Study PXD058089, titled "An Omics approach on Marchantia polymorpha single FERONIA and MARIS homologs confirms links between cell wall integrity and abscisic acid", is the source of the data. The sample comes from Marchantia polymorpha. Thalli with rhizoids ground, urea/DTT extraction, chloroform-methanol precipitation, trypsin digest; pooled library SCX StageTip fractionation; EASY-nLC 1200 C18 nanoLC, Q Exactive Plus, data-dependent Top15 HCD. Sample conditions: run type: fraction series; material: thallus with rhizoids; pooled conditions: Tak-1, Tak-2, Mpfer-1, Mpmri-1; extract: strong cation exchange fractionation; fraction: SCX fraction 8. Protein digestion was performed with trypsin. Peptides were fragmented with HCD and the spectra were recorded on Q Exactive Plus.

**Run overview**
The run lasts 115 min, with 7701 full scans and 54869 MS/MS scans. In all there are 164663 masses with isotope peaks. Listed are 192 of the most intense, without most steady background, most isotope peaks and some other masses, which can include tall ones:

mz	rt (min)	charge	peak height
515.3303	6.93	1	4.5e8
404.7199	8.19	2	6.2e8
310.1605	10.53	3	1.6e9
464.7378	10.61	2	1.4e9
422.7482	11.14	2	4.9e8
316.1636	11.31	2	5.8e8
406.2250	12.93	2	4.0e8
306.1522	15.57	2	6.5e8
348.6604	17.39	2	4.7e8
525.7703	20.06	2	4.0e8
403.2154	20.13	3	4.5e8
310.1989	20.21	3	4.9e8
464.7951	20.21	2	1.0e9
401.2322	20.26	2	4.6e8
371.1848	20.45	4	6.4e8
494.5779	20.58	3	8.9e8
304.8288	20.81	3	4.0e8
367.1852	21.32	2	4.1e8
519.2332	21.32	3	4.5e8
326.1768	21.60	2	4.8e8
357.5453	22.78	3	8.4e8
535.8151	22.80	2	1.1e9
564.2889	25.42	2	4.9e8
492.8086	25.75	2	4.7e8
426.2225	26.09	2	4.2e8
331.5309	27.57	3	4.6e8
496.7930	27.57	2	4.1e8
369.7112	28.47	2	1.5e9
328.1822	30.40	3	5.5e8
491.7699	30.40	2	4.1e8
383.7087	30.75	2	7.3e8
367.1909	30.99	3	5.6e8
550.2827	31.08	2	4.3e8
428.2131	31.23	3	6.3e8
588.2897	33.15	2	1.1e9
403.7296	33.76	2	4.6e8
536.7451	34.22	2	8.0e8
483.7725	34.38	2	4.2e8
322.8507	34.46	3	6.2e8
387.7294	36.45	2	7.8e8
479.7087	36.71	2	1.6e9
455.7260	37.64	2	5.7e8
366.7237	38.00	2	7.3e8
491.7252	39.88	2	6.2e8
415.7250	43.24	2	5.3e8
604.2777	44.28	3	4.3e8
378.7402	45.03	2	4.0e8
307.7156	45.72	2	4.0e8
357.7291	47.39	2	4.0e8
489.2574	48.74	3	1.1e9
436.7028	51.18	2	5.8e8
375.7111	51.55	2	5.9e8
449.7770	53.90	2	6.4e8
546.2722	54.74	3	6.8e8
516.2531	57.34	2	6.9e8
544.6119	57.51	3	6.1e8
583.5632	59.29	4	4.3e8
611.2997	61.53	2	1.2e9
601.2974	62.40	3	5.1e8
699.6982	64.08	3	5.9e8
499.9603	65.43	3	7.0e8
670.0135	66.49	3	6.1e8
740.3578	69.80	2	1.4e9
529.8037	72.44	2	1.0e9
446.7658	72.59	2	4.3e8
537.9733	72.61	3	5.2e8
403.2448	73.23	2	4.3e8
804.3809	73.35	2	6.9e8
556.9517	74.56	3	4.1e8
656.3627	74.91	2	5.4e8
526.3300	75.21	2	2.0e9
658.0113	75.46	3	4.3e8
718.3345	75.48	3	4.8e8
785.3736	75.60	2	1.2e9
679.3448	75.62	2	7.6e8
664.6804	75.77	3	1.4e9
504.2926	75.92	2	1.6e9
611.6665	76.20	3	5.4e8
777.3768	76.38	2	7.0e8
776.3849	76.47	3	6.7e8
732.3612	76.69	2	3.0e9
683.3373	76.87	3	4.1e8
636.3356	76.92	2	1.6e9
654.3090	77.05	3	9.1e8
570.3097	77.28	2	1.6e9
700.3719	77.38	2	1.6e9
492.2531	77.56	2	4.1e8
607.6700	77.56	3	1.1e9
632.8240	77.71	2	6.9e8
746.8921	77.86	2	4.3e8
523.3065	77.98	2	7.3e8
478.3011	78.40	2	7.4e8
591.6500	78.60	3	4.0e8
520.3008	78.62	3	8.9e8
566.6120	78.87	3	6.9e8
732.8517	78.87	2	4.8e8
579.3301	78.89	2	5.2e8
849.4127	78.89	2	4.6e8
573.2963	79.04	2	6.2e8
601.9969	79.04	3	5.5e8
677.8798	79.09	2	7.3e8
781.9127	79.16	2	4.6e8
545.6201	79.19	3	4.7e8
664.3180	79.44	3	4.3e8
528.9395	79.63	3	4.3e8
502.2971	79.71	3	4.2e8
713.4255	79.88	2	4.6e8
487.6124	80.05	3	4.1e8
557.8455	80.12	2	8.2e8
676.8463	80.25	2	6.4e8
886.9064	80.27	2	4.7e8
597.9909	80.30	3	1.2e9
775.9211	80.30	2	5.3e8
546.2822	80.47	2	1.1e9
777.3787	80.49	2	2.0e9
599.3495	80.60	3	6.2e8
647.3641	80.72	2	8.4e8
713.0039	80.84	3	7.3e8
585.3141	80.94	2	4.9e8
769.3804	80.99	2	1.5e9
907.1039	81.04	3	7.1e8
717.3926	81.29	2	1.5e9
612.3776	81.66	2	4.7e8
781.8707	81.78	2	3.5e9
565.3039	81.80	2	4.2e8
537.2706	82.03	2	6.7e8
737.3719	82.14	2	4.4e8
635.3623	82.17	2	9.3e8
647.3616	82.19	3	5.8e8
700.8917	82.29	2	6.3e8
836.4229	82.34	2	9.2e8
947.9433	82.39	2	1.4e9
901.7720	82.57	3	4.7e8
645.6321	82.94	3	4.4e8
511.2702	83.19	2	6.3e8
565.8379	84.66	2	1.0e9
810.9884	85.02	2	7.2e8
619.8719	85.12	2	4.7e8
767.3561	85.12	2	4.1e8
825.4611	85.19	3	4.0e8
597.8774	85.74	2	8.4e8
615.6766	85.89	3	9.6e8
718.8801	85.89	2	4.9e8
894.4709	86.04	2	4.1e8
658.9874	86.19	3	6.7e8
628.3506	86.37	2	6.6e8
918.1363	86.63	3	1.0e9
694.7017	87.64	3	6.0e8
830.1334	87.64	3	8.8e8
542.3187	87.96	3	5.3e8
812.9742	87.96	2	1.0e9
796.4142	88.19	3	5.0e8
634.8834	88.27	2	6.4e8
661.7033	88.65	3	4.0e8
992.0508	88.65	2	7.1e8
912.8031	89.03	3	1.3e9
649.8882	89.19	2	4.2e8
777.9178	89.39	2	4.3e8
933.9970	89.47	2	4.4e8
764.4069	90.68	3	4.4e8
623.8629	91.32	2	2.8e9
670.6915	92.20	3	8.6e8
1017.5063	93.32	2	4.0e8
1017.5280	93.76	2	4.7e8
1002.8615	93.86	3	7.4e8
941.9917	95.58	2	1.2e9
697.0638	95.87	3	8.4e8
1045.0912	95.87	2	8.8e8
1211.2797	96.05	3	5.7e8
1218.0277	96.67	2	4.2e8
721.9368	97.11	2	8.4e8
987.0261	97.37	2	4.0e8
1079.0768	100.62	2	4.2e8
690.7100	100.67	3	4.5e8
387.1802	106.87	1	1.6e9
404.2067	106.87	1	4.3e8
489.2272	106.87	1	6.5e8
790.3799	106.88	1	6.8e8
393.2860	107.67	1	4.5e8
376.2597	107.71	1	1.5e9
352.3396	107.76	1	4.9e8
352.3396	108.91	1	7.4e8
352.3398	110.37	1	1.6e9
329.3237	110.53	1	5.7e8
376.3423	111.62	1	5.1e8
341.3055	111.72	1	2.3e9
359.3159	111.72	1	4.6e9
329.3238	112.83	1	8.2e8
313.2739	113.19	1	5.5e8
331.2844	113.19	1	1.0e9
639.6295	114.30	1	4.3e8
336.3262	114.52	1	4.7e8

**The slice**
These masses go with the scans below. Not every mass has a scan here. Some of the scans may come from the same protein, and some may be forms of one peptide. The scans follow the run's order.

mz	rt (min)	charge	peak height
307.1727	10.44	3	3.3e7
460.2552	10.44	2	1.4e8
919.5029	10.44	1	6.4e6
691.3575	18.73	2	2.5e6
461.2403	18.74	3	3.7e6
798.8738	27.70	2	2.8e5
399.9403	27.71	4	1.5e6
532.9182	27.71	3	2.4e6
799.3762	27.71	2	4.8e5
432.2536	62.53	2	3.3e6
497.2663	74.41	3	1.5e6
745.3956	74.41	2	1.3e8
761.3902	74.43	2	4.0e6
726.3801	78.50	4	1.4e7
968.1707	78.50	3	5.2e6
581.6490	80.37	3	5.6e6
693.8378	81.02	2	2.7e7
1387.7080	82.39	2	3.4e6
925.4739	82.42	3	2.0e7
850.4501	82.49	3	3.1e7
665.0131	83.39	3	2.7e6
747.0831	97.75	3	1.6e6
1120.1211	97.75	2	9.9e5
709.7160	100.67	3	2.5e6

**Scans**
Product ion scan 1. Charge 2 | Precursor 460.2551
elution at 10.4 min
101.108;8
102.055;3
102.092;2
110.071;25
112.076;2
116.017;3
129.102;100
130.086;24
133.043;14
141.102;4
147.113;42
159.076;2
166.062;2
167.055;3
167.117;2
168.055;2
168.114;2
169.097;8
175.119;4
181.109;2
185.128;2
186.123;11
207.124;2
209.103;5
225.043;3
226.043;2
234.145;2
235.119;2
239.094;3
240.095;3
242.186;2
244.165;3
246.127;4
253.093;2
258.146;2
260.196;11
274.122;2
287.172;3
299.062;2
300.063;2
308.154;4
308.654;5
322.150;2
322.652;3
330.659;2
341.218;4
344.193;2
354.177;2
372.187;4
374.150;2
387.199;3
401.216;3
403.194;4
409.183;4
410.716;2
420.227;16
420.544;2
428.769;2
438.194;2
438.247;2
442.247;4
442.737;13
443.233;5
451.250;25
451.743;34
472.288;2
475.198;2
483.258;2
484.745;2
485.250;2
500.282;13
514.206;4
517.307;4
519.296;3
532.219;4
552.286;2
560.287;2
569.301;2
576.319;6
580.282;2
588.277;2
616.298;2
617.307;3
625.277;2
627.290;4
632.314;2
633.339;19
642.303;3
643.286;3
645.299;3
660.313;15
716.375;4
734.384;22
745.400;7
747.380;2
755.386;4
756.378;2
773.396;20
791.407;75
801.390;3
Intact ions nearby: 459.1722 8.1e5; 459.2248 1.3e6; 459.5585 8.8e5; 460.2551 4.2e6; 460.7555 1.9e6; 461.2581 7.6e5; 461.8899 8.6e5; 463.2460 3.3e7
Ranked matches:
#1 KGTGGVC(cam)IK (confident, 99%)
Source protein: Profilin (AXG93_2015s1300, A0A176W451)
Peak annotations:
  101.108 a1
  129.102 y1-H2O
  130.086 y1-NH3
  133.043 imm. C(cam)
  147.113 y1
  159.076 internal GT
  168.114 b2-H2O
  169.097 b2-NH3
  186.123 b2
  242.186 y2-H2O
  246.127 internal C(cam)I-CO
  260.196 y2
  274.122 internal C(cam)I
  287.172 b3
  322.150 b7-NH3++
  330.659 b7++
  344.193 b4
  374.150 internal GGVC(cam)
  387.199 b8++
  401.216 b5
  420.227 y3
  451.250 precursor-H2O++
  451.743 precursor-NH3++
  472.288 a6
  483.258 b6-NH3
  500.282 b6
  519.296 y4
  576.319 y5
  632.314 a7
  633.339 y6
  642.303 b7-H2O
  643.286 b7-NH3
  660.313 b7
  716.375 y7-H2O
  734.384 y7
  745.400 a8
  755.386 b8-H2O
  773.396 b8
  791.407 y8

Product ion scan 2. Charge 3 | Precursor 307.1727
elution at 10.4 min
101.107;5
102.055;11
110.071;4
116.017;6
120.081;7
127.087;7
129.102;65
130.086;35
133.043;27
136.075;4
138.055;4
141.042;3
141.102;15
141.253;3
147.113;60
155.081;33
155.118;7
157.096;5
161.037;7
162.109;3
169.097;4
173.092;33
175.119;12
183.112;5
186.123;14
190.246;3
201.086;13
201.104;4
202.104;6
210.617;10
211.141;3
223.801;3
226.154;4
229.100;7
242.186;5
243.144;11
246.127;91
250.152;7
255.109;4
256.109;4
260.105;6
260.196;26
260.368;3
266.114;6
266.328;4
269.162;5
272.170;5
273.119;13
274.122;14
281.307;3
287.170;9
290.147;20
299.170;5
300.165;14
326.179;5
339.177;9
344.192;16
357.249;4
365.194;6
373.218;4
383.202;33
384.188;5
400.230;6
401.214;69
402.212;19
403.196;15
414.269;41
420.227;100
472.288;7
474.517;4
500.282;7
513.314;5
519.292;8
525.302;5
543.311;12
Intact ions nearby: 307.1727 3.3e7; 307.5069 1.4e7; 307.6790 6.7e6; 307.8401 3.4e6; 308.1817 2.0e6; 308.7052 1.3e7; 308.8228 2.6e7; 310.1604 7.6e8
The same neutral mass as scan 1, in a different charge state and at about the same time. Recurring here: scan 1's b3, b4, b5, b6, y1, y2, y3 and y4.
Ranked matches:
#1 KGTGGVC(cam)IK (confident, 99%)
Source protein: Profilin (AXG93_2015s1300, A0A176W451)
Peak annotations:
  101.107 a1
  129.102 y1-H2O
  130.086 y1-NH3
  133.043 imm. C(cam)
  147.113 y1
  157.096 internal GV
  169.097 b2-NH3
  186.123 b2
  202.104 y3-NH3++
  210.617 y3++
  242.186 y2-H2O
  246.127 internal C(cam)I-CO
  260.105 internal VC(cam)
  260.196 y2
  269.162 b3-H2O
  273.119 internal GTGG
  274.122 internal C(cam)I
  287.170 b3
  326.179 b4-H2O
  344.192 b4
  373.218 a5
  383.202 b5-H2O
  384.188 b5-NH3
  401.214 b5
  403.196 y3-NH3
  420.227 y3
  472.288 a6
  500.282 b6
  519.292 y4

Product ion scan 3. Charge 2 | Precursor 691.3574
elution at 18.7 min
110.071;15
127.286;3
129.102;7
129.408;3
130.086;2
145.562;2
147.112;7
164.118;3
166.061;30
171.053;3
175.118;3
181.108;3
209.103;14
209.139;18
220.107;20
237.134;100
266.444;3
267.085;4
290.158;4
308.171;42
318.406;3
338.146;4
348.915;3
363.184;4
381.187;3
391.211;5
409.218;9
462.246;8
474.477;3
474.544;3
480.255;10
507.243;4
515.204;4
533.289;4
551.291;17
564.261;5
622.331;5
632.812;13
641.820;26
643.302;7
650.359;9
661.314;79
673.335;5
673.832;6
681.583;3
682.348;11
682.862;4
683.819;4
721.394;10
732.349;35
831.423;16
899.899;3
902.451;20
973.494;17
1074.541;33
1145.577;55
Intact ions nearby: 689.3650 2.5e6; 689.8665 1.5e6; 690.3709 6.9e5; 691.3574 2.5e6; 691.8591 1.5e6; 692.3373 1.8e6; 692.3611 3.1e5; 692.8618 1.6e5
Ranked matches:
#1 VHATAAVAPGGSSEK (confident, 99%)
Source protein: Phosphatidylinositol N-acetylglucosaminyltransferase subunit H conserved domain-containing protein (AXG93_590s1080, A0A176VWI9)
Peak annotations:
  110.071 imm. H
  129.102 y1-H2O
  130.086 y1-NH3
  147.112 y1
  181.108 internal HA-CO
  209.103 internal HA
  209.139 a2
  237.134 b2
  290.158 b3-H2O
  308.171 b3
  363.184 y3
  381.187 internal HATA
  391.211 b4-H2O
  409.218 b4
  462.246 b5-H2O
  480.255 b5
  507.243 y5
  551.291 b6
  564.261 y6
  632.812 y14-H2O++
  641.820 y14++
  643.302 y7-H2O
  650.359 b7
  661.314 y7
  682.348 precursor-H2O++
  721.394 b8
  732.349 y8
  831.423 y9
  902.451 y10
  973.494 y11
  1074.541 y12
  1145.577 y13

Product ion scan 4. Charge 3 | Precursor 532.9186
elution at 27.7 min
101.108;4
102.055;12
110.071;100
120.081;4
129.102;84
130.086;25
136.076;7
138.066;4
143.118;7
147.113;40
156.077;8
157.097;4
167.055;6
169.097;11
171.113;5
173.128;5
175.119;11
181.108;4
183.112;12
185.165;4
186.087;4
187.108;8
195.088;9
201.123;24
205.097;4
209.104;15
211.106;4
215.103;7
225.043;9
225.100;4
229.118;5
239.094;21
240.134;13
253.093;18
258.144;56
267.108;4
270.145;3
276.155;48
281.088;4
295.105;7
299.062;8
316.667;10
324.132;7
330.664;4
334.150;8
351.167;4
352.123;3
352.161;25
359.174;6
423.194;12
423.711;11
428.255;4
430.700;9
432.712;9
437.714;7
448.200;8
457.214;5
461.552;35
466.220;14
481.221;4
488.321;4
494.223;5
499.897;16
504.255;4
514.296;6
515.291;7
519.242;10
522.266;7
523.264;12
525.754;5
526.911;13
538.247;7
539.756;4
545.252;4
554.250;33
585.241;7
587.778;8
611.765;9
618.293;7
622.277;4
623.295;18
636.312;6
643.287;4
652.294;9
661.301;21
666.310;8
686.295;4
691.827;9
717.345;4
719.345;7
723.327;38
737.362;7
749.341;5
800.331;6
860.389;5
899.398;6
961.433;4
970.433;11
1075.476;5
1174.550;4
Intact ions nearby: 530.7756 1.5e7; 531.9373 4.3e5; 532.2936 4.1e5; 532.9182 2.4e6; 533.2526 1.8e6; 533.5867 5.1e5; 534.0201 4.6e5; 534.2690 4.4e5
Ranked matches:
#1 VDHAVNTHGFAGDEK (confident, 99%)
Source protein: Nicotinamide/nicotinic acid mononucleotide adenylyltransferase 3 (Mp_4g10240, A0AAF6B8E0)
Peak annotations:
  101.108 imm. K
  102.055 imm. E
  110.071 imm. H
  120.081 imm. F
  129.102 y1-H2O
  130.086 y1-NH3
  143.118 internal AV-CO
  147.113 y1
  171.113 internal AV
  181.108 internal HA-CO
  187.108 a2
  195.088 internal HG
  205.097 internal GF
  209.104 internal HA
  215.103 b2
  225.100 internal DH-CO
  253.093 internal DH
  258.144 y2-H2O
  276.155 y2
  324.132 internal DHA
  334.150 b3-H2O
  352.161 b3
  423.194 b4
  430.700 y8++
  437.714 b8++
  448.200 y4
  457.214 b9-H2O++
  461.552 y13+++
  466.220 b9++
  481.221 y9++
  499.897 y14+++
  504.255 b5-H2O
  519.242 y5
  522.266 b5
  526.911 precursor-H2O+++
  538.247 y10++
  539.756 b10++
  587.778 y11++
  618.293 b6-H2O
  623.295 y12++
  636.312 b6
  652.294 b13-H2O++
  661.301 b13++
  666.310 y6
  691.827 y13++
  719.345 b7-H2O
  723.327 y7
  737.362 b7
  749.341 y14++
  860.389 y8
  961.433 y9
  1075.476 y10
  1174.550 y11

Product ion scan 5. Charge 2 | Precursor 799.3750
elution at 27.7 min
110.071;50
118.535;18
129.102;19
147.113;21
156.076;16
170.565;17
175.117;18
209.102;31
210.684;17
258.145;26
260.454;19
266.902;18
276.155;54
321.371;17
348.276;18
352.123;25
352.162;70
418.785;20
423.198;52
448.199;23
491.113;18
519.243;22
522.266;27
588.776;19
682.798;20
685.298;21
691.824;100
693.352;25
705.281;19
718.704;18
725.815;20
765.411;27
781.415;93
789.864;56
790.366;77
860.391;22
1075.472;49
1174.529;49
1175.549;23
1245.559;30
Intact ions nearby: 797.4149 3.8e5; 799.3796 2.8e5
Ranked matches:
#1 VDHAVNTHGFAGDEK at M+1 (confident, 99%)
Source protein: Nicotinamide/nicotinic acid mononucleotide adenylyltransferase 3 (Mp_4g10240, A0AAF6B8E0)
Peak annotations:
  110.071 imm. H
  129.102 y1-H2O
  147.113 y1
  209.102 internal HA
  258.145 y2-H2O
  276.155 y2
  352.162 b3
  423.198 b4
  448.199 y4
  519.243 y5
  522.266 b5
  691.824 y13++
  725.815 b14++
  789.864 precursor-H2O++
  790.366 precursor-NH3++
  860.391 y8
  1075.472 y10
  1174.529 y11

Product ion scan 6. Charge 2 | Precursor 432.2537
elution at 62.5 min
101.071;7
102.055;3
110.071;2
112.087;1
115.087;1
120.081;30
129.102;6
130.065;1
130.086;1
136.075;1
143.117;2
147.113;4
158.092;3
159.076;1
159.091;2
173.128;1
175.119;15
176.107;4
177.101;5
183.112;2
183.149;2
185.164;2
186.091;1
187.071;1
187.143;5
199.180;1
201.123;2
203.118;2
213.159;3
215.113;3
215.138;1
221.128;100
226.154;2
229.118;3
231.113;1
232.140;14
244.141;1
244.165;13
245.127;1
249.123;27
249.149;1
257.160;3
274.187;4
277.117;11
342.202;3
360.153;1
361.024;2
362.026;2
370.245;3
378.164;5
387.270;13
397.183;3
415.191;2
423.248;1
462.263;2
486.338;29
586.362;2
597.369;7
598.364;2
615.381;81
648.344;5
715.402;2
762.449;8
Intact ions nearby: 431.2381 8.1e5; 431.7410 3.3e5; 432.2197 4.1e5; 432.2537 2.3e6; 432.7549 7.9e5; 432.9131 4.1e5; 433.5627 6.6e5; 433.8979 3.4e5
Ranked matches:
#1 TFEVLVR (confident, 99%)
Source protein: tRNA (adenine(58)-N(1))-methyltransferase (AXG93_4542s1170, A0A176W335)
Peak annotations:
  102.055 imm. E
  112.087 imm. R-NH3
  120.081 imm. F
  158.092 y1-NH3
  175.119 y1
  185.164 internal VL-CO
  201.123 internal EV-CO
  213.159 internal VL
  221.128 a2
  229.118 internal EV
  231.113 b2-H2O
  249.123 b2
  257.160 y2-NH3
  274.187 y2
  277.117 internal FE
  342.202 internal EVL
  360.153 b3-H2O
  370.245 y3-NH3
  378.164 b3
  387.270 y3
  423.248 precursor-H2O++
  486.338 y4
  597.369 y5-H2O
  615.381 y5
  762.449 y6

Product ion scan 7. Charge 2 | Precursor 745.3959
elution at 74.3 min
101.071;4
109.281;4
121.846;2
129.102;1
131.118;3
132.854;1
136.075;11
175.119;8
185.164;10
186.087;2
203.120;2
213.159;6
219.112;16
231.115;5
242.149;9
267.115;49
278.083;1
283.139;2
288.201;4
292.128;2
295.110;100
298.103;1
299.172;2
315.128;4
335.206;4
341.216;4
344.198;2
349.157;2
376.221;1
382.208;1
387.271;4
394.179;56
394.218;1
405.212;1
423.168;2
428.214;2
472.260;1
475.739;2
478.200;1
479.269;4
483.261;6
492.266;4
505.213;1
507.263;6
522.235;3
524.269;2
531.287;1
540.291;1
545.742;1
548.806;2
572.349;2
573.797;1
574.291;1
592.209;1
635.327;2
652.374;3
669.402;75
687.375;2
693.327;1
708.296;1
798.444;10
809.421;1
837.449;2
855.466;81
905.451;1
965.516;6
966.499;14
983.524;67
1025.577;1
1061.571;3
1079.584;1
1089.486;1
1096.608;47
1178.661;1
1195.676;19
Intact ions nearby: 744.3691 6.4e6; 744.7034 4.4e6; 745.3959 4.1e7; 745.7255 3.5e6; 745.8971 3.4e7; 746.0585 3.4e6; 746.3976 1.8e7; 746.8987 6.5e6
Ranked matches:
#1 YMVIQGEPGQVLR (confident, 99%)
Source protein: Profilin (AXG93_2015s1300, A0A176W451)
Peak annotations:
  101.071 imm. Q
  136.075 imm. Y
  175.119 y1
  185.164 internal VI-CO
  186.087 internal QG
  203.120 internal MV-CO
  213.159 internal VI
  231.115 internal MV
  242.149 internal IQ
  267.115 a2
  283.139 internal PGQ
  288.201 y2
  295.110 b2
  299.172 internal IQG
  315.128 internal QGE
  335.206 y6++
  341.216 internal VIQ
  344.198 internal MVI
  382.208 internal PGQV
  387.271 y3
  394.179 b3
  428.214 internal IQGE
  472.260 internal MVIQ
  479.269 a4
  483.261 y9-H2O++
  492.266 y9++
  507.263 b4
  540.291 y10-NH3++
  548.806 y10++
  572.349 y5
  652.374 y6-NH3
  669.402 y6
  798.444 y7
  837.449 y8-H2O
  855.466 y8
  965.516 y9-H2O
  966.499 y9-NH3
  983.524 y9
  1079.584 y10-NH3
  1096.608 y10
  1195.676 y11

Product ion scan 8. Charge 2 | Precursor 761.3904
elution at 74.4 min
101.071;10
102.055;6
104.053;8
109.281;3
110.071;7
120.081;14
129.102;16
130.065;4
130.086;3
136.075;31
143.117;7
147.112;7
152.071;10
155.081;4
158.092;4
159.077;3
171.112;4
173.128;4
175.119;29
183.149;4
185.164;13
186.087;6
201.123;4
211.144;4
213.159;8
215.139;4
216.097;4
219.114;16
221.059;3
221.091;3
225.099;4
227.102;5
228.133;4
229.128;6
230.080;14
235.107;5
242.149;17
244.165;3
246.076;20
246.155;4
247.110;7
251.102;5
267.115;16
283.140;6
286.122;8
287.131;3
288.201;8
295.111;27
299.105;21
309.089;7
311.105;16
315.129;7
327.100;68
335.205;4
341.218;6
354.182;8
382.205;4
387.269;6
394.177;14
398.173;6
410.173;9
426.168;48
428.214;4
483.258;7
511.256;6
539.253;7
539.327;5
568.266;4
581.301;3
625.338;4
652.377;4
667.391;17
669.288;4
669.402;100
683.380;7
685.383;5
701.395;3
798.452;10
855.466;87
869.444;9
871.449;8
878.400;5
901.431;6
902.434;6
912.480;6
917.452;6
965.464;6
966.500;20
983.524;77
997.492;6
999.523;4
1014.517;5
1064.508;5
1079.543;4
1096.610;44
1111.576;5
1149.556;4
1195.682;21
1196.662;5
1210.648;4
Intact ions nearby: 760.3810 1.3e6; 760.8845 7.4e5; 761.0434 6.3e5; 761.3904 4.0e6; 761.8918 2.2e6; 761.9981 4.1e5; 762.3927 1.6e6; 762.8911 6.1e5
Against scan 7, this peptide measures about 31.99 Da heavier. Recurring here: scan 7's y3, y6, y6++, y7, y8, y9, y10 and y11. Shifted by that mass: that scan's b2 to 327.100, b3 to 426.168, b4 to 539.253.
Ranked matches:
#1 YM(diox)VIQGEPGQVLR (fairly confident, 90%)
Source protein: Profilin (AXG93_2015s1300, A0A176W451)
Peak annotations:
  101.071 imm. Q
  102.055 imm. E
  104.053 imm. M
  136.075 imm. Y
  155.081 internal PG
  158.092 y1-NH3
  175.119 y1
  185.164 internal VI-CO
  186.087 internal QG
  213.159 internal VI
  227.102 internal EP
  228.133 internal QV
  242.149 internal IQ
  283.140 internal PGQ
  288.201 y2
  299.105 a2
  309.089 b2-H2O
  315.129 internal QGE
  327.100 b2
  335.205 y6++
  341.218 internal VIQ
  382.205 internal PGQV
  387.269 y3
  398.173 a3
  426.168 b3
  428.214 internal IQGE
  483.258 y9-H2O++
  511.256 a4
  539.253 b4
  652.377 y6-NH3
  669.402 y6
  798.452 y7
  855.466 y8
  966.500 y9-NH3
  983.524 y9
  1096.610 y10
  1195.682 y11

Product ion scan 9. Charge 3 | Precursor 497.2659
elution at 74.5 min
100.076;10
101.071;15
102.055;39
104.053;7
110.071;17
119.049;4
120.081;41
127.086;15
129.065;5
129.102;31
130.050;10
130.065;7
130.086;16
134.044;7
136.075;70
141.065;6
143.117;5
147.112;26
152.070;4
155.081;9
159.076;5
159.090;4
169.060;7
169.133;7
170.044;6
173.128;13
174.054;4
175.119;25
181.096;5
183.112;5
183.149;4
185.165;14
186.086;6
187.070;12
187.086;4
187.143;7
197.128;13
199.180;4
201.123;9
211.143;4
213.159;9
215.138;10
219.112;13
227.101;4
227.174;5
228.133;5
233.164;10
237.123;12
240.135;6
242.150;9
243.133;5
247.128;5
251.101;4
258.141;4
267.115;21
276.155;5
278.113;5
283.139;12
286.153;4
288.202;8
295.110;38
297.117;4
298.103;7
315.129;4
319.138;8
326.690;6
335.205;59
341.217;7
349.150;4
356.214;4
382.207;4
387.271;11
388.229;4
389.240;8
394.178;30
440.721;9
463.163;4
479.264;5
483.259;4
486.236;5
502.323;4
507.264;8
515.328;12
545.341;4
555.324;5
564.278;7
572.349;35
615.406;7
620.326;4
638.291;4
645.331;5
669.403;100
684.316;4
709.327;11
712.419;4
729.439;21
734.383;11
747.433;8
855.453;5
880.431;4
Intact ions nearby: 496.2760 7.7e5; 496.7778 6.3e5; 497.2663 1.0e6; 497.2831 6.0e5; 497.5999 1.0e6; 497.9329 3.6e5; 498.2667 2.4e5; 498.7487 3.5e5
Same neutral mass as scan 7, at another charge and at about the same time. Recurring here: scan 7's b3, b4, y1, y2, y3, y5, y6 and y6++.
Ranked matches:
#1 YMVIQGEPGQVLR (confident, 99%)
Source protein: Profilin (AXG93_2015s1300, A0A176W451)
Peak annotations:
  101.071 imm. Q
  102.055 imm. E
  104.053 imm. M
  136.075 imm. Y
  175.119 y1
  267.115 a2
  283.139 internal PGQ
  288.202 y2
  295.110 b2
  297.117 internal QGE-H2O
  315.129 internal QGE
  326.690 y6-NH3++
  335.205 y6++
  341.217 internal VIQ
  382.207 internal PGQV
  387.271 y3
  394.178 b3
  479.264 a4
  483.259 y9-H2O++
  507.264 b4
  515.328 y4
  555.324 y5-NH3
  572.349 y5
  669.403 y6

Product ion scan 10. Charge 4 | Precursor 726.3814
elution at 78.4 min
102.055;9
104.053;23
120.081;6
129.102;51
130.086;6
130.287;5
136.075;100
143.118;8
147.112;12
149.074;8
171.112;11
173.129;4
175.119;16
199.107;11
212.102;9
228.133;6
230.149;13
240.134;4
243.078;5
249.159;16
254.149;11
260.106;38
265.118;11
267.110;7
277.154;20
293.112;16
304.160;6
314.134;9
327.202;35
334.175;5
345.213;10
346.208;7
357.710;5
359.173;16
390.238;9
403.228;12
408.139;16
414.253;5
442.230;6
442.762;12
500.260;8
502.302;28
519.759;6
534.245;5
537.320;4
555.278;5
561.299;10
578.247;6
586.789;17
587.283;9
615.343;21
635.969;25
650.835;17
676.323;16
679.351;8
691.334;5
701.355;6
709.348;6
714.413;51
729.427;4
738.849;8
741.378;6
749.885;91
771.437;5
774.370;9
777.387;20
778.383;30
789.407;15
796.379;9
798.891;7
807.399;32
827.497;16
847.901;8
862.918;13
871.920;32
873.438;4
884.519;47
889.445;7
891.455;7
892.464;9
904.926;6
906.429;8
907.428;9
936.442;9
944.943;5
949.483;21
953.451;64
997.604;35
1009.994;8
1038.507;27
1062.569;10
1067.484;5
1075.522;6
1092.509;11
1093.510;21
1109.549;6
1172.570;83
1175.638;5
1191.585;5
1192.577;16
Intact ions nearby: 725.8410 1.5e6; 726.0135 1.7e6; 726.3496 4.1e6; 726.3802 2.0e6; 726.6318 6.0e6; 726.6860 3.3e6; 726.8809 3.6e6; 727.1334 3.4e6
Ranked matches:
#1 KTNSALVIGLYEDPTKPGEC(cam)NIVVER (confident, 99%)
Source protein: Profilin (AXG93_2015s1300, A0A176W451)
Peak annotations:
  102.055 imm. E
  136.075 imm. Y
  143.118 internal IG-CO
  171.112 internal IG
  175.119 y1
  199.107 internal PT
  228.133 internal NI
  230.149 b2
  249.159 internal LY-CO
  265.118 internal YE-CO
  277.154 internal LY
  293.112 internal YE
  304.160 y2
  314.134 internal DPT
  327.202 internal PTK
  334.175 internal GLY
  357.710 b7++
  403.228 y3
  408.139 internal YED
  414.253 b8++
  442.230 internal DPTK
  442.762 b9++
  500.260 y13+++
  502.302 y4
  586.789 y10++
  615.343 b6
  635.969 y16+++
  650.835 y11++
  701.355 y12++
  714.413 b7
  729.427 y6
  741.378 y13-NH3++
  749.885 y13++
  798.891 y14-NH3++
  807.399 y14++
  827.497 b8
  862.918 y15-H2O++
  871.920 y15++
  884.519 b9
  889.445 y7
  944.943 y16-NH3++
  953.451 y16++
  997.604 b10
  1009.994 y17++
  1038.507 y18++
  1075.522 y9
  1172.570 y10
Probably mixed in: EHTVELSIEAMM(ox)LDSQAQK (3+, m/z 726.01): y1 147.112, b2 267.110, y3 346.208, y5 561.299, y6 676.323, b6 709.348, y7 789.407, b7 796.379, y8 936.442, y9 1067.484, b10 1109.549

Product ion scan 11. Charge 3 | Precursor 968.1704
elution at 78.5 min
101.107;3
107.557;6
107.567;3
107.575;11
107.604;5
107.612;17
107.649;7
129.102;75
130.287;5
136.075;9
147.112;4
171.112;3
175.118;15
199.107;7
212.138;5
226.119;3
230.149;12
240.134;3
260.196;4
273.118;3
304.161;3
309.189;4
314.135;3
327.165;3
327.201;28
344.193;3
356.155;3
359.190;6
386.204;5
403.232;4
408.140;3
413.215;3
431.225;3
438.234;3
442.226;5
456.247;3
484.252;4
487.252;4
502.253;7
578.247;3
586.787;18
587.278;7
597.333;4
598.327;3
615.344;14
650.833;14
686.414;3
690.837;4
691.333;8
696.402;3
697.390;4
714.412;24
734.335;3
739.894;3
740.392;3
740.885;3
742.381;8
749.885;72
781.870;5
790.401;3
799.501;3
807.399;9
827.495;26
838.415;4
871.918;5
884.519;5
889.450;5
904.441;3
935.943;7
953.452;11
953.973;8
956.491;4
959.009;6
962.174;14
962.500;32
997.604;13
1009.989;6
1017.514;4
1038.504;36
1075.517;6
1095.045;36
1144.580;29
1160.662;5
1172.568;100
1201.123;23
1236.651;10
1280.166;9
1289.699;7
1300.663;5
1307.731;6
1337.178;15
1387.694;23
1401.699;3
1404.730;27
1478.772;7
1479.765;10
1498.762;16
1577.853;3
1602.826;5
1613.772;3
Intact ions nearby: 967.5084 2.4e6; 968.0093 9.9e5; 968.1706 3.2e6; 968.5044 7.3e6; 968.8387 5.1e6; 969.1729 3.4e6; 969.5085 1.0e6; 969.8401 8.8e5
Same neutral mass as scan 10, in a different charge state and at about the same time. The peaks in common include scan 10's y10++, y11++, y13++, y14++, y15++, y16++, y17++ and y18++.
Ranked matches:
#1 KTNSALVIGLYEDPTKPGEC(cam)NIVVER (confident, 99%)
Source protein: Profilin (AXG93_2015s1300, A0A176W451)
Peak annotations:
  101.107 a1
  136.075 imm. Y
  171.112 internal IG
  175.118 y1
  199.107 internal PT
  212.138 b2-H2O
  230.149 b2
  273.118 internal NSA
  304.161 y2
  309.189 internal PTK-H2O
  314.135 internal DPT
  327.165 b3-NH3
  327.201 internal PTK
  344.193 b3
  386.204 y3-NH3
  403.232 y3
  408.140 internal YED
  413.215 b4-H2O
  431.225 b4
  442.226 internal DPTK
  484.252 b5-H2O
  502.253 b5
  586.787 y10++
  597.333 b6-H2O
  615.344 b6
  650.833 y11++
  686.414 a7
  696.402 b7-H2O
  697.390 b7-NH3
  714.412 b7
  740.885 y13-H2O++
  742.381 b14-H2O++
  749.885 y13++
  799.501 a8
  807.399 y14++
  827.495 b8
  871.918 y15++
  884.519 b9
  889.450 y7
  953.452 y16++
  962.174 precursor-H2O+++
  962.500 precursor-NH3+++
  997.604 b10
  1009.989 y17++
  1038.504 y18++
  1075.517 y9
  1095.045 y19++
  1160.662 b11
  1172.568 y10
  1236.651 y22++
  1280.166 y23++
  1289.699 b12
  1300.663 y11
  1337.178 y24++
  1387.694 y25++
  1401.699 y12
  1404.730 b13
  1498.762 y13
  1602.826 b15
  1613.772 y14

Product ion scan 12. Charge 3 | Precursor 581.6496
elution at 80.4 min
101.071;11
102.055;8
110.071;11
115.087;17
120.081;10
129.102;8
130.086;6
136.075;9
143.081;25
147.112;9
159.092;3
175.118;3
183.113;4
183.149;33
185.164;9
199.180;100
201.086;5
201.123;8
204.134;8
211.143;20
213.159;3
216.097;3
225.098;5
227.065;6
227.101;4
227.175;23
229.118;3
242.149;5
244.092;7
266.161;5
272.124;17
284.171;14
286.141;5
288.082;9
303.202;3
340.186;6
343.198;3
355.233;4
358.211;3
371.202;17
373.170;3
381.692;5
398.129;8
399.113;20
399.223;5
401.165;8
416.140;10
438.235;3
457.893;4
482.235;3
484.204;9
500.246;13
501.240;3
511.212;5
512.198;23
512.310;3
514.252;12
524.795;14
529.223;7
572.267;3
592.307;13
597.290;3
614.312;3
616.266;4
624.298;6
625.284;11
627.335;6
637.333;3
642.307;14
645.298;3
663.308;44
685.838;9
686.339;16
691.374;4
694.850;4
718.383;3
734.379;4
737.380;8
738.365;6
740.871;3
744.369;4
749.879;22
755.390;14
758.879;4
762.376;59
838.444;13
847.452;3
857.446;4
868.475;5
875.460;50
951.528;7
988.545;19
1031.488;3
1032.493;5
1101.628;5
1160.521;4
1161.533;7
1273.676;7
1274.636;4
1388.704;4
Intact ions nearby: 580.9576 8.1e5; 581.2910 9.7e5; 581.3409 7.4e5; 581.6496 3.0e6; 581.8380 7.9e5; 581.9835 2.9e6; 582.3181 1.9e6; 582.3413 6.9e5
Ranked matches:
#1 LIQDGDLLIVYESHK (confident, 99%)
Source protein: tRNA (adenine(58)-N(1))-methyltransferase (AXG93_4542s1170, A0A176W335)
Peak annotations:
  101.071 imm. Q
  102.055 imm. E
  110.071 imm. H
  129.102 y1-H2O
  130.086 y1-NH3
  136.075 imm. Y
  147.112 y1
  185.164 internal IV-CO
  199.180 a2
  201.123 internal DL-CO
  213.159 internal IV
  216.097 internal QD-CO
  225.098 internal SH
  227.175 b2
  229.118 internal DL
  242.149 internal IQ
  244.092 internal QD
  266.161 y2-H2O
  284.171 y2
  286.141 internal GDL
  288.082 internal DGD
  355.233 b3
  371.202 y3
  381.692 y6++
  399.223 internal GDLL
  401.165 internal DGDL
  416.140 internal QDGD
  438.235 y7++
  482.235 y4-H2O
  500.246 y4
  614.312 a6
  624.298 b6-H2O
  625.284 b6-NH3
  642.307 b6
  645.298 y5-H2O
  663.308 y5
  686.339 y12-NH3++
  694.850 y12++
  737.380 b7-H2O
  738.365 b7-NH3
  744.369 y6-H2O
  749.879 y13-H2O++
  755.390 b7
  758.879 y13++
  762.376 y6
  857.446 y7-H2O
  868.475 b8
  875.460 y7
  988.545 y8
  1101.628 y9
  1273.676 y11
  1388.704 y12
Probably mixed in: LPLFVPNYAK (2+, m/z 581.34): b2 211.143, y5 592.307, y6 691.374, y7 838.444, y8 951.528

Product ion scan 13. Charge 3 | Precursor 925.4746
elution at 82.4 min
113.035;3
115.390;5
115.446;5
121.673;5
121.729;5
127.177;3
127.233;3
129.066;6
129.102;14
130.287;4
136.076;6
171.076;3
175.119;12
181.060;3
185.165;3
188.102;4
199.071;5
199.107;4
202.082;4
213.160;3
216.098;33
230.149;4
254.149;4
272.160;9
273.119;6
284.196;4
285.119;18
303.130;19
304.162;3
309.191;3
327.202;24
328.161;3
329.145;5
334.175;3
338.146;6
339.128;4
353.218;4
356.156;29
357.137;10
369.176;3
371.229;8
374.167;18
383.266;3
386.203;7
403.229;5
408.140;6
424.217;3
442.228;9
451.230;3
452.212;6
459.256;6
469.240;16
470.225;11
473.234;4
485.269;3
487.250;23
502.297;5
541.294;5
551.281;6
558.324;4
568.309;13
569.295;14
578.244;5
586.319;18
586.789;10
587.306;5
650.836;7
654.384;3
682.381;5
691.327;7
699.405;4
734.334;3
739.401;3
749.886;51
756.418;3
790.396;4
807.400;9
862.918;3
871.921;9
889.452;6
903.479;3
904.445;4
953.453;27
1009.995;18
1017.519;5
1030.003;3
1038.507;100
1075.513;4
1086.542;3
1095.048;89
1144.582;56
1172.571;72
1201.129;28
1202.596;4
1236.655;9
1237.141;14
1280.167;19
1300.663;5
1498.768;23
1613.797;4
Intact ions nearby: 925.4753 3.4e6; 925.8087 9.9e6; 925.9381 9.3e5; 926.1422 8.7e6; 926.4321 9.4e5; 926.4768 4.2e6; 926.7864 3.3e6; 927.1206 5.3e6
Compared with scan 11, this peptide measures about 128.09 Da lighter. Shared peaks include scan 11's y14, y14++, y15++, y16++, y17++, y18++, y19++ and y23++. Moved by the same mass: scan 11's b4 to 303.130 (b3 here), b5 to 374.167 (b4 here), b6 to 487.250 (b5 here), b7 to 586.319 (b6 here), b8 to 699.405 (b7 here).
Ranked matches:
#1 TNSALVIGLYEDPTKPGEC(cam)NIVVER (confident, 99%)
Source protein: Profilin (AXG93_2015s1300, A0A176W451)
Peak annotations:
  136.076 imm. Y
  175.119 y1
  185.165 internal LV-CO
  188.102 a2
  199.071 b2-NH3
  199.107 internal PT
  202.082 internal NS
  213.160 internal LV
  216.098 b2
  230.149 internal TK
  254.149 internal SAL-H2O
  272.160 internal SAL
  273.119 internal NSA
  284.196 internal ALV
  285.119 b3-H2O
  303.130 b3
  304.162 y2
  309.191 internal PTK-H2O
  327.202 internal PTK
  334.175 internal GLY
  356.156 b4-H2O
  357.137 b4-NH3
  371.229 internal SALV
  374.167 b4
  383.266 internal LVIG
  386.203 y3-NH3
  403.229 y3
  408.140 internal YED
  442.228 internal DPTK
  459.256 a5
  469.240 b5-H2O
  470.225 b5-NH3
  485.269 y4-NH3
  487.250 b5
  502.297 y4
  558.324 a6
  568.309 b6-H2O
  569.295 b6-NH3
  586.319 b6
  586.789 y10++
  650.836 y11++
  682.381 b7-NH3
  699.405 b7
  739.401 b8-NH3
  749.886 y13++
  756.418 b8
  807.400 y14++
  862.918 y15-H2O++
  871.921 y15++
  889.452 y7
  953.453 y16++
  1009.995 y17++
  1038.507 y18++
  1075.513 y9
  1086.542 y19-NH3++
  1095.048 y19++
  1144.582 y20++
  1172.571 y10
  1201.129 y21++
  1280.167 y23++
  1300.663 y11
  1498.768 y13
  1613.797 y14

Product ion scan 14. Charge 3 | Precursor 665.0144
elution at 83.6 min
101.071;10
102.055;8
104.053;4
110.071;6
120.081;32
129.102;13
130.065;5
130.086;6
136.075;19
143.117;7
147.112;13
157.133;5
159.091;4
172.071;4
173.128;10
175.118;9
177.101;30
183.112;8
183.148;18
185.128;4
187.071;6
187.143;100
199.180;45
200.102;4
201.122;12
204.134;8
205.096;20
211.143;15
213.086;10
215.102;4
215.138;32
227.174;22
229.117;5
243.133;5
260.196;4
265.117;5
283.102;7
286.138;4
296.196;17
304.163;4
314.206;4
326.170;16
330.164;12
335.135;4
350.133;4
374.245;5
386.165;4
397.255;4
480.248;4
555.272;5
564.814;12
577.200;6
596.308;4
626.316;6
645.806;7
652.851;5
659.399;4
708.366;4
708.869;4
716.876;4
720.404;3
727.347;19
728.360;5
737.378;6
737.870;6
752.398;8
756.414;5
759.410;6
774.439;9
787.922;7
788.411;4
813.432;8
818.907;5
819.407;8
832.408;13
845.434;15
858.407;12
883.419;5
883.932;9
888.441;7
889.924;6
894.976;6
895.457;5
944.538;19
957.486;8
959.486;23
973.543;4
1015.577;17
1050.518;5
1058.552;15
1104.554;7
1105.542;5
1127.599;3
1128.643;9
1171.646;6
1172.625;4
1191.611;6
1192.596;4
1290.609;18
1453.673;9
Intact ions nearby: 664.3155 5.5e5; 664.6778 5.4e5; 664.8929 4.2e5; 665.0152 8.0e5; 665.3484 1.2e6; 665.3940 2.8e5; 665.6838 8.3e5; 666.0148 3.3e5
Ranked matches:
#1 GFVDAAQISM(ox)HGLYLGGLK (confident, 98%)
Source protein: Profilin (AXG93_2015s1300, A0A176W451)
Peak annotations:
  101.071 imm. Q
  104.053 imm. M
  110.071 imm. H
  120.081 imm. F
  129.102 y1-H2O
  130.086 y1-NH3
  136.075 imm. Y
  147.112 y1
  177.101 a2
  205.096 b2
  260.196 y2
  286.138 internal VDA
  304.163 b3
  374.245 y4
  386.165 internal DAAQ
  596.308 y11++
  652.851 y12++
  708.366 y13-NH3++
  708.869 y13-NH3++ iso1
  716.876 y13++
  720.404 y14-CH4SO++
  752.398 y14++
  787.922 y15++
  813.432 y16-CH4SO++
  845.434 y16++
  858.407 b17-H2O++
  894.976 y17++
  959.486 y18-H2O++
  1191.611 y11

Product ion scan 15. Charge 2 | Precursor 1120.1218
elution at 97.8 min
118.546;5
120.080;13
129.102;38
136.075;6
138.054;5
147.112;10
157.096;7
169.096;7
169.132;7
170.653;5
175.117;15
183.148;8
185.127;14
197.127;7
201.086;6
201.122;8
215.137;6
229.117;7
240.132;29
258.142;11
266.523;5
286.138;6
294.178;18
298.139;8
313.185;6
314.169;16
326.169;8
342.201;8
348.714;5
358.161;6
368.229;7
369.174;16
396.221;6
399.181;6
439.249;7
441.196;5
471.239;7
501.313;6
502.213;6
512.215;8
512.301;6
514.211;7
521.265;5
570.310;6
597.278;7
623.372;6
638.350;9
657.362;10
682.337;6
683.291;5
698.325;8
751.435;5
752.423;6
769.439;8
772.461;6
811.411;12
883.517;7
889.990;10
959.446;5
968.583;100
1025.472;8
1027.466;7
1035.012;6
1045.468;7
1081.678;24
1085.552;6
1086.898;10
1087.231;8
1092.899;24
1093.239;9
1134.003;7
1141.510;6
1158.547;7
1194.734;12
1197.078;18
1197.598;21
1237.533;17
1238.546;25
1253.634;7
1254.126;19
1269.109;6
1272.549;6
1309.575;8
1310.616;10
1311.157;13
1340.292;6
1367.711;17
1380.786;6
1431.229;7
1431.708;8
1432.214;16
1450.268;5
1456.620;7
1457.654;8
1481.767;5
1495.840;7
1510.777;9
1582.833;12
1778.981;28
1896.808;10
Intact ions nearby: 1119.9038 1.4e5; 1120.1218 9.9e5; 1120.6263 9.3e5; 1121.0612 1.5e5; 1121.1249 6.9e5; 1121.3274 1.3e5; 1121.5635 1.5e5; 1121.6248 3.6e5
Ranked matches:
#1 LAEFPVSDDALLPVGTILNVR (confident, 99%)
Source protein: Large ribosomal subunit protein uL3m (AXG93_3348s1020, A0A176VR44)
Peak annotations:
  120.080 imm. F
  175.117 y1
  185.127 b2
  240.132 internal VGT-H2O
  258.142 internal VGT
  314.169 b3
  501.313 y4
  514.211 internal PVSDD
  657.362 b6
  772.461 y7
  889.990 y17++
  968.583 y9
  1027.466 b10-H2O
  1045.468 b10
  1081.678 y10
  1158.547 b11
  1194.734 y11
  1253.634 b12-H2O
  1380.786 y13
  1495.840 y14
  1778.981 y17

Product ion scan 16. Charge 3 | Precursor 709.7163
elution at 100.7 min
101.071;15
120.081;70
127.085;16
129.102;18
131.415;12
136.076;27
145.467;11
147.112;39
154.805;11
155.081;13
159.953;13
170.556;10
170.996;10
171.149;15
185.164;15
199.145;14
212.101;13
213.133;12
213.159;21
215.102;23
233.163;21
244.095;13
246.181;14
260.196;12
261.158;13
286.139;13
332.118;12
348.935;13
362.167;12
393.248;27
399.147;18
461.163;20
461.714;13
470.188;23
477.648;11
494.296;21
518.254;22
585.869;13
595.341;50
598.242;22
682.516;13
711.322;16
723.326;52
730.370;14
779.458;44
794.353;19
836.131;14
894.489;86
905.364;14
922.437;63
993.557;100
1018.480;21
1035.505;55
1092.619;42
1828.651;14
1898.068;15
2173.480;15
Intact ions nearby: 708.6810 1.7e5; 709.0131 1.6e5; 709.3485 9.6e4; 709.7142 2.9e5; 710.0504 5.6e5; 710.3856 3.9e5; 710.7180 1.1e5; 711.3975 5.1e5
Ranked matches: unknown

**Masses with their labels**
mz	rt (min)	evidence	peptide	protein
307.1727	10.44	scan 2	KGTGGVC(cam)IK	Profilin (A0A176W451)
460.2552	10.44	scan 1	KGTGGVC(cam)IK	Profilin (A0A176W451)
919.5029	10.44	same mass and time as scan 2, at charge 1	KGTGGVC(cam)IK	Profilin (A0A176W451)
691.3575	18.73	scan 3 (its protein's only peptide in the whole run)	VHATAAVAPGGSSEK	Phosphatidylinositol N-acetylglucosaminyltransferase subunit H conserved domain-containing protein (A0A176VWI9) (rests on one peptide)
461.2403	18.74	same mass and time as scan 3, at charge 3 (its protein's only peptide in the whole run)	VHATAAVAPGGSSEK	Phosphatidylinositol N-acetylglucosaminyltransferase subunit H conserved domain-containing protein (A0A176VWI9) (rests on one peptide)
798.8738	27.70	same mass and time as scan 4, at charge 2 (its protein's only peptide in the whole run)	VDHAVNTHGFAGDEK	Nicotinamide/nicotinic acid mononucleotide adenylyltransferase 3 (A0AAF6B8E0) (rests on one peptide)
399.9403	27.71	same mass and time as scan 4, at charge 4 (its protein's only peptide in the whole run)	VDHAVNTHGFAGDEK	Nicotinamide/nicotinic acid mononucleotide adenylyltransferase 3 (A0AAF6B8E0) (rests on one peptide)
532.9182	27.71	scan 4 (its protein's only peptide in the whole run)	VDHAVNTHGFAGDEK	Nicotinamide/nicotinic acid mononucleotide adenylyltransferase 3 (A0AAF6B8E0) (rests on one peptide)
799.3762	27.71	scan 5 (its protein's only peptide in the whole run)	VDHAVNTHGFAGDEK at M+1	Nicotinamide/nicotinic acid mononucleotide adenylyltransferase 3 (A0AAF6B8E0) (rests on one peptide)
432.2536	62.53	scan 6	TFEVLVR	tRNA (adenine(58)-N(1))-methyltransferase (A0A176W335)
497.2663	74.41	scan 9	YMVIQGEPGQVLR	Profilin (A0A176W451)
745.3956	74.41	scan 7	YMVIQGEPGQVLR	Profilin (A0A176W451)
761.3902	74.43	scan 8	YM(diox)VIQGEPGQVLR	Profilin (A0A176W451)
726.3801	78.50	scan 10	KTNSALVIGLYEDPTKPGEC(cam)NIVVER	Profilin (A0A176W451)
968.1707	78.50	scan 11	KTNSALVIGLYEDPTKPGEC(cam)NIVVER	Profilin (A0A176W451)
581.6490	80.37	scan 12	LIQDGDLLIVYESHK	tRNA (adenine(58)-N(1))-methyltransferase (A0A176W335)
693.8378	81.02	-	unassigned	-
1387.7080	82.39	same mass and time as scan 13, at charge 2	TNSALVIGLYEDPTKPGEC(cam)NIVVER	Profilin (A0A176W451)
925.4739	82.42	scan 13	TNSALVIGLYEDPTKPGEC(cam)NIVVER	Profilin (A0A176W451)
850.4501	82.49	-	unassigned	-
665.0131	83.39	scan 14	GFVDAAQISM(ox)HGLYLGGLK	Profilin (A0A176W451)
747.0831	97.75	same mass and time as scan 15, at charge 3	LAEFPVSDDALLPVGTILNVR	Large ribosomal subunit protein uL3m (A0A176VR44)
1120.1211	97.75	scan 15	LAEFPVSDDALLPVGTILNVR	Large ribosomal subunit protein uL3m (A0A176VR44)
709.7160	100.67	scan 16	unassigned	-

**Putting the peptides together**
- Scans 1, 2, 7, 8, 9, 10, 11, 13 and 14: 5 peptides of Profilin (AXG93_2015s1300, A0A176W451). These scans cover residues 91-122 and 125-159 of its 169 residues.
- Scans 6 and 12: 2 peptides of tRNA (adenine(58)-N(1))-methyltransferase (AXG93_4542s1170, A0A176W335). These scans cover residues 16-30 and 237-243 of its 353 residues.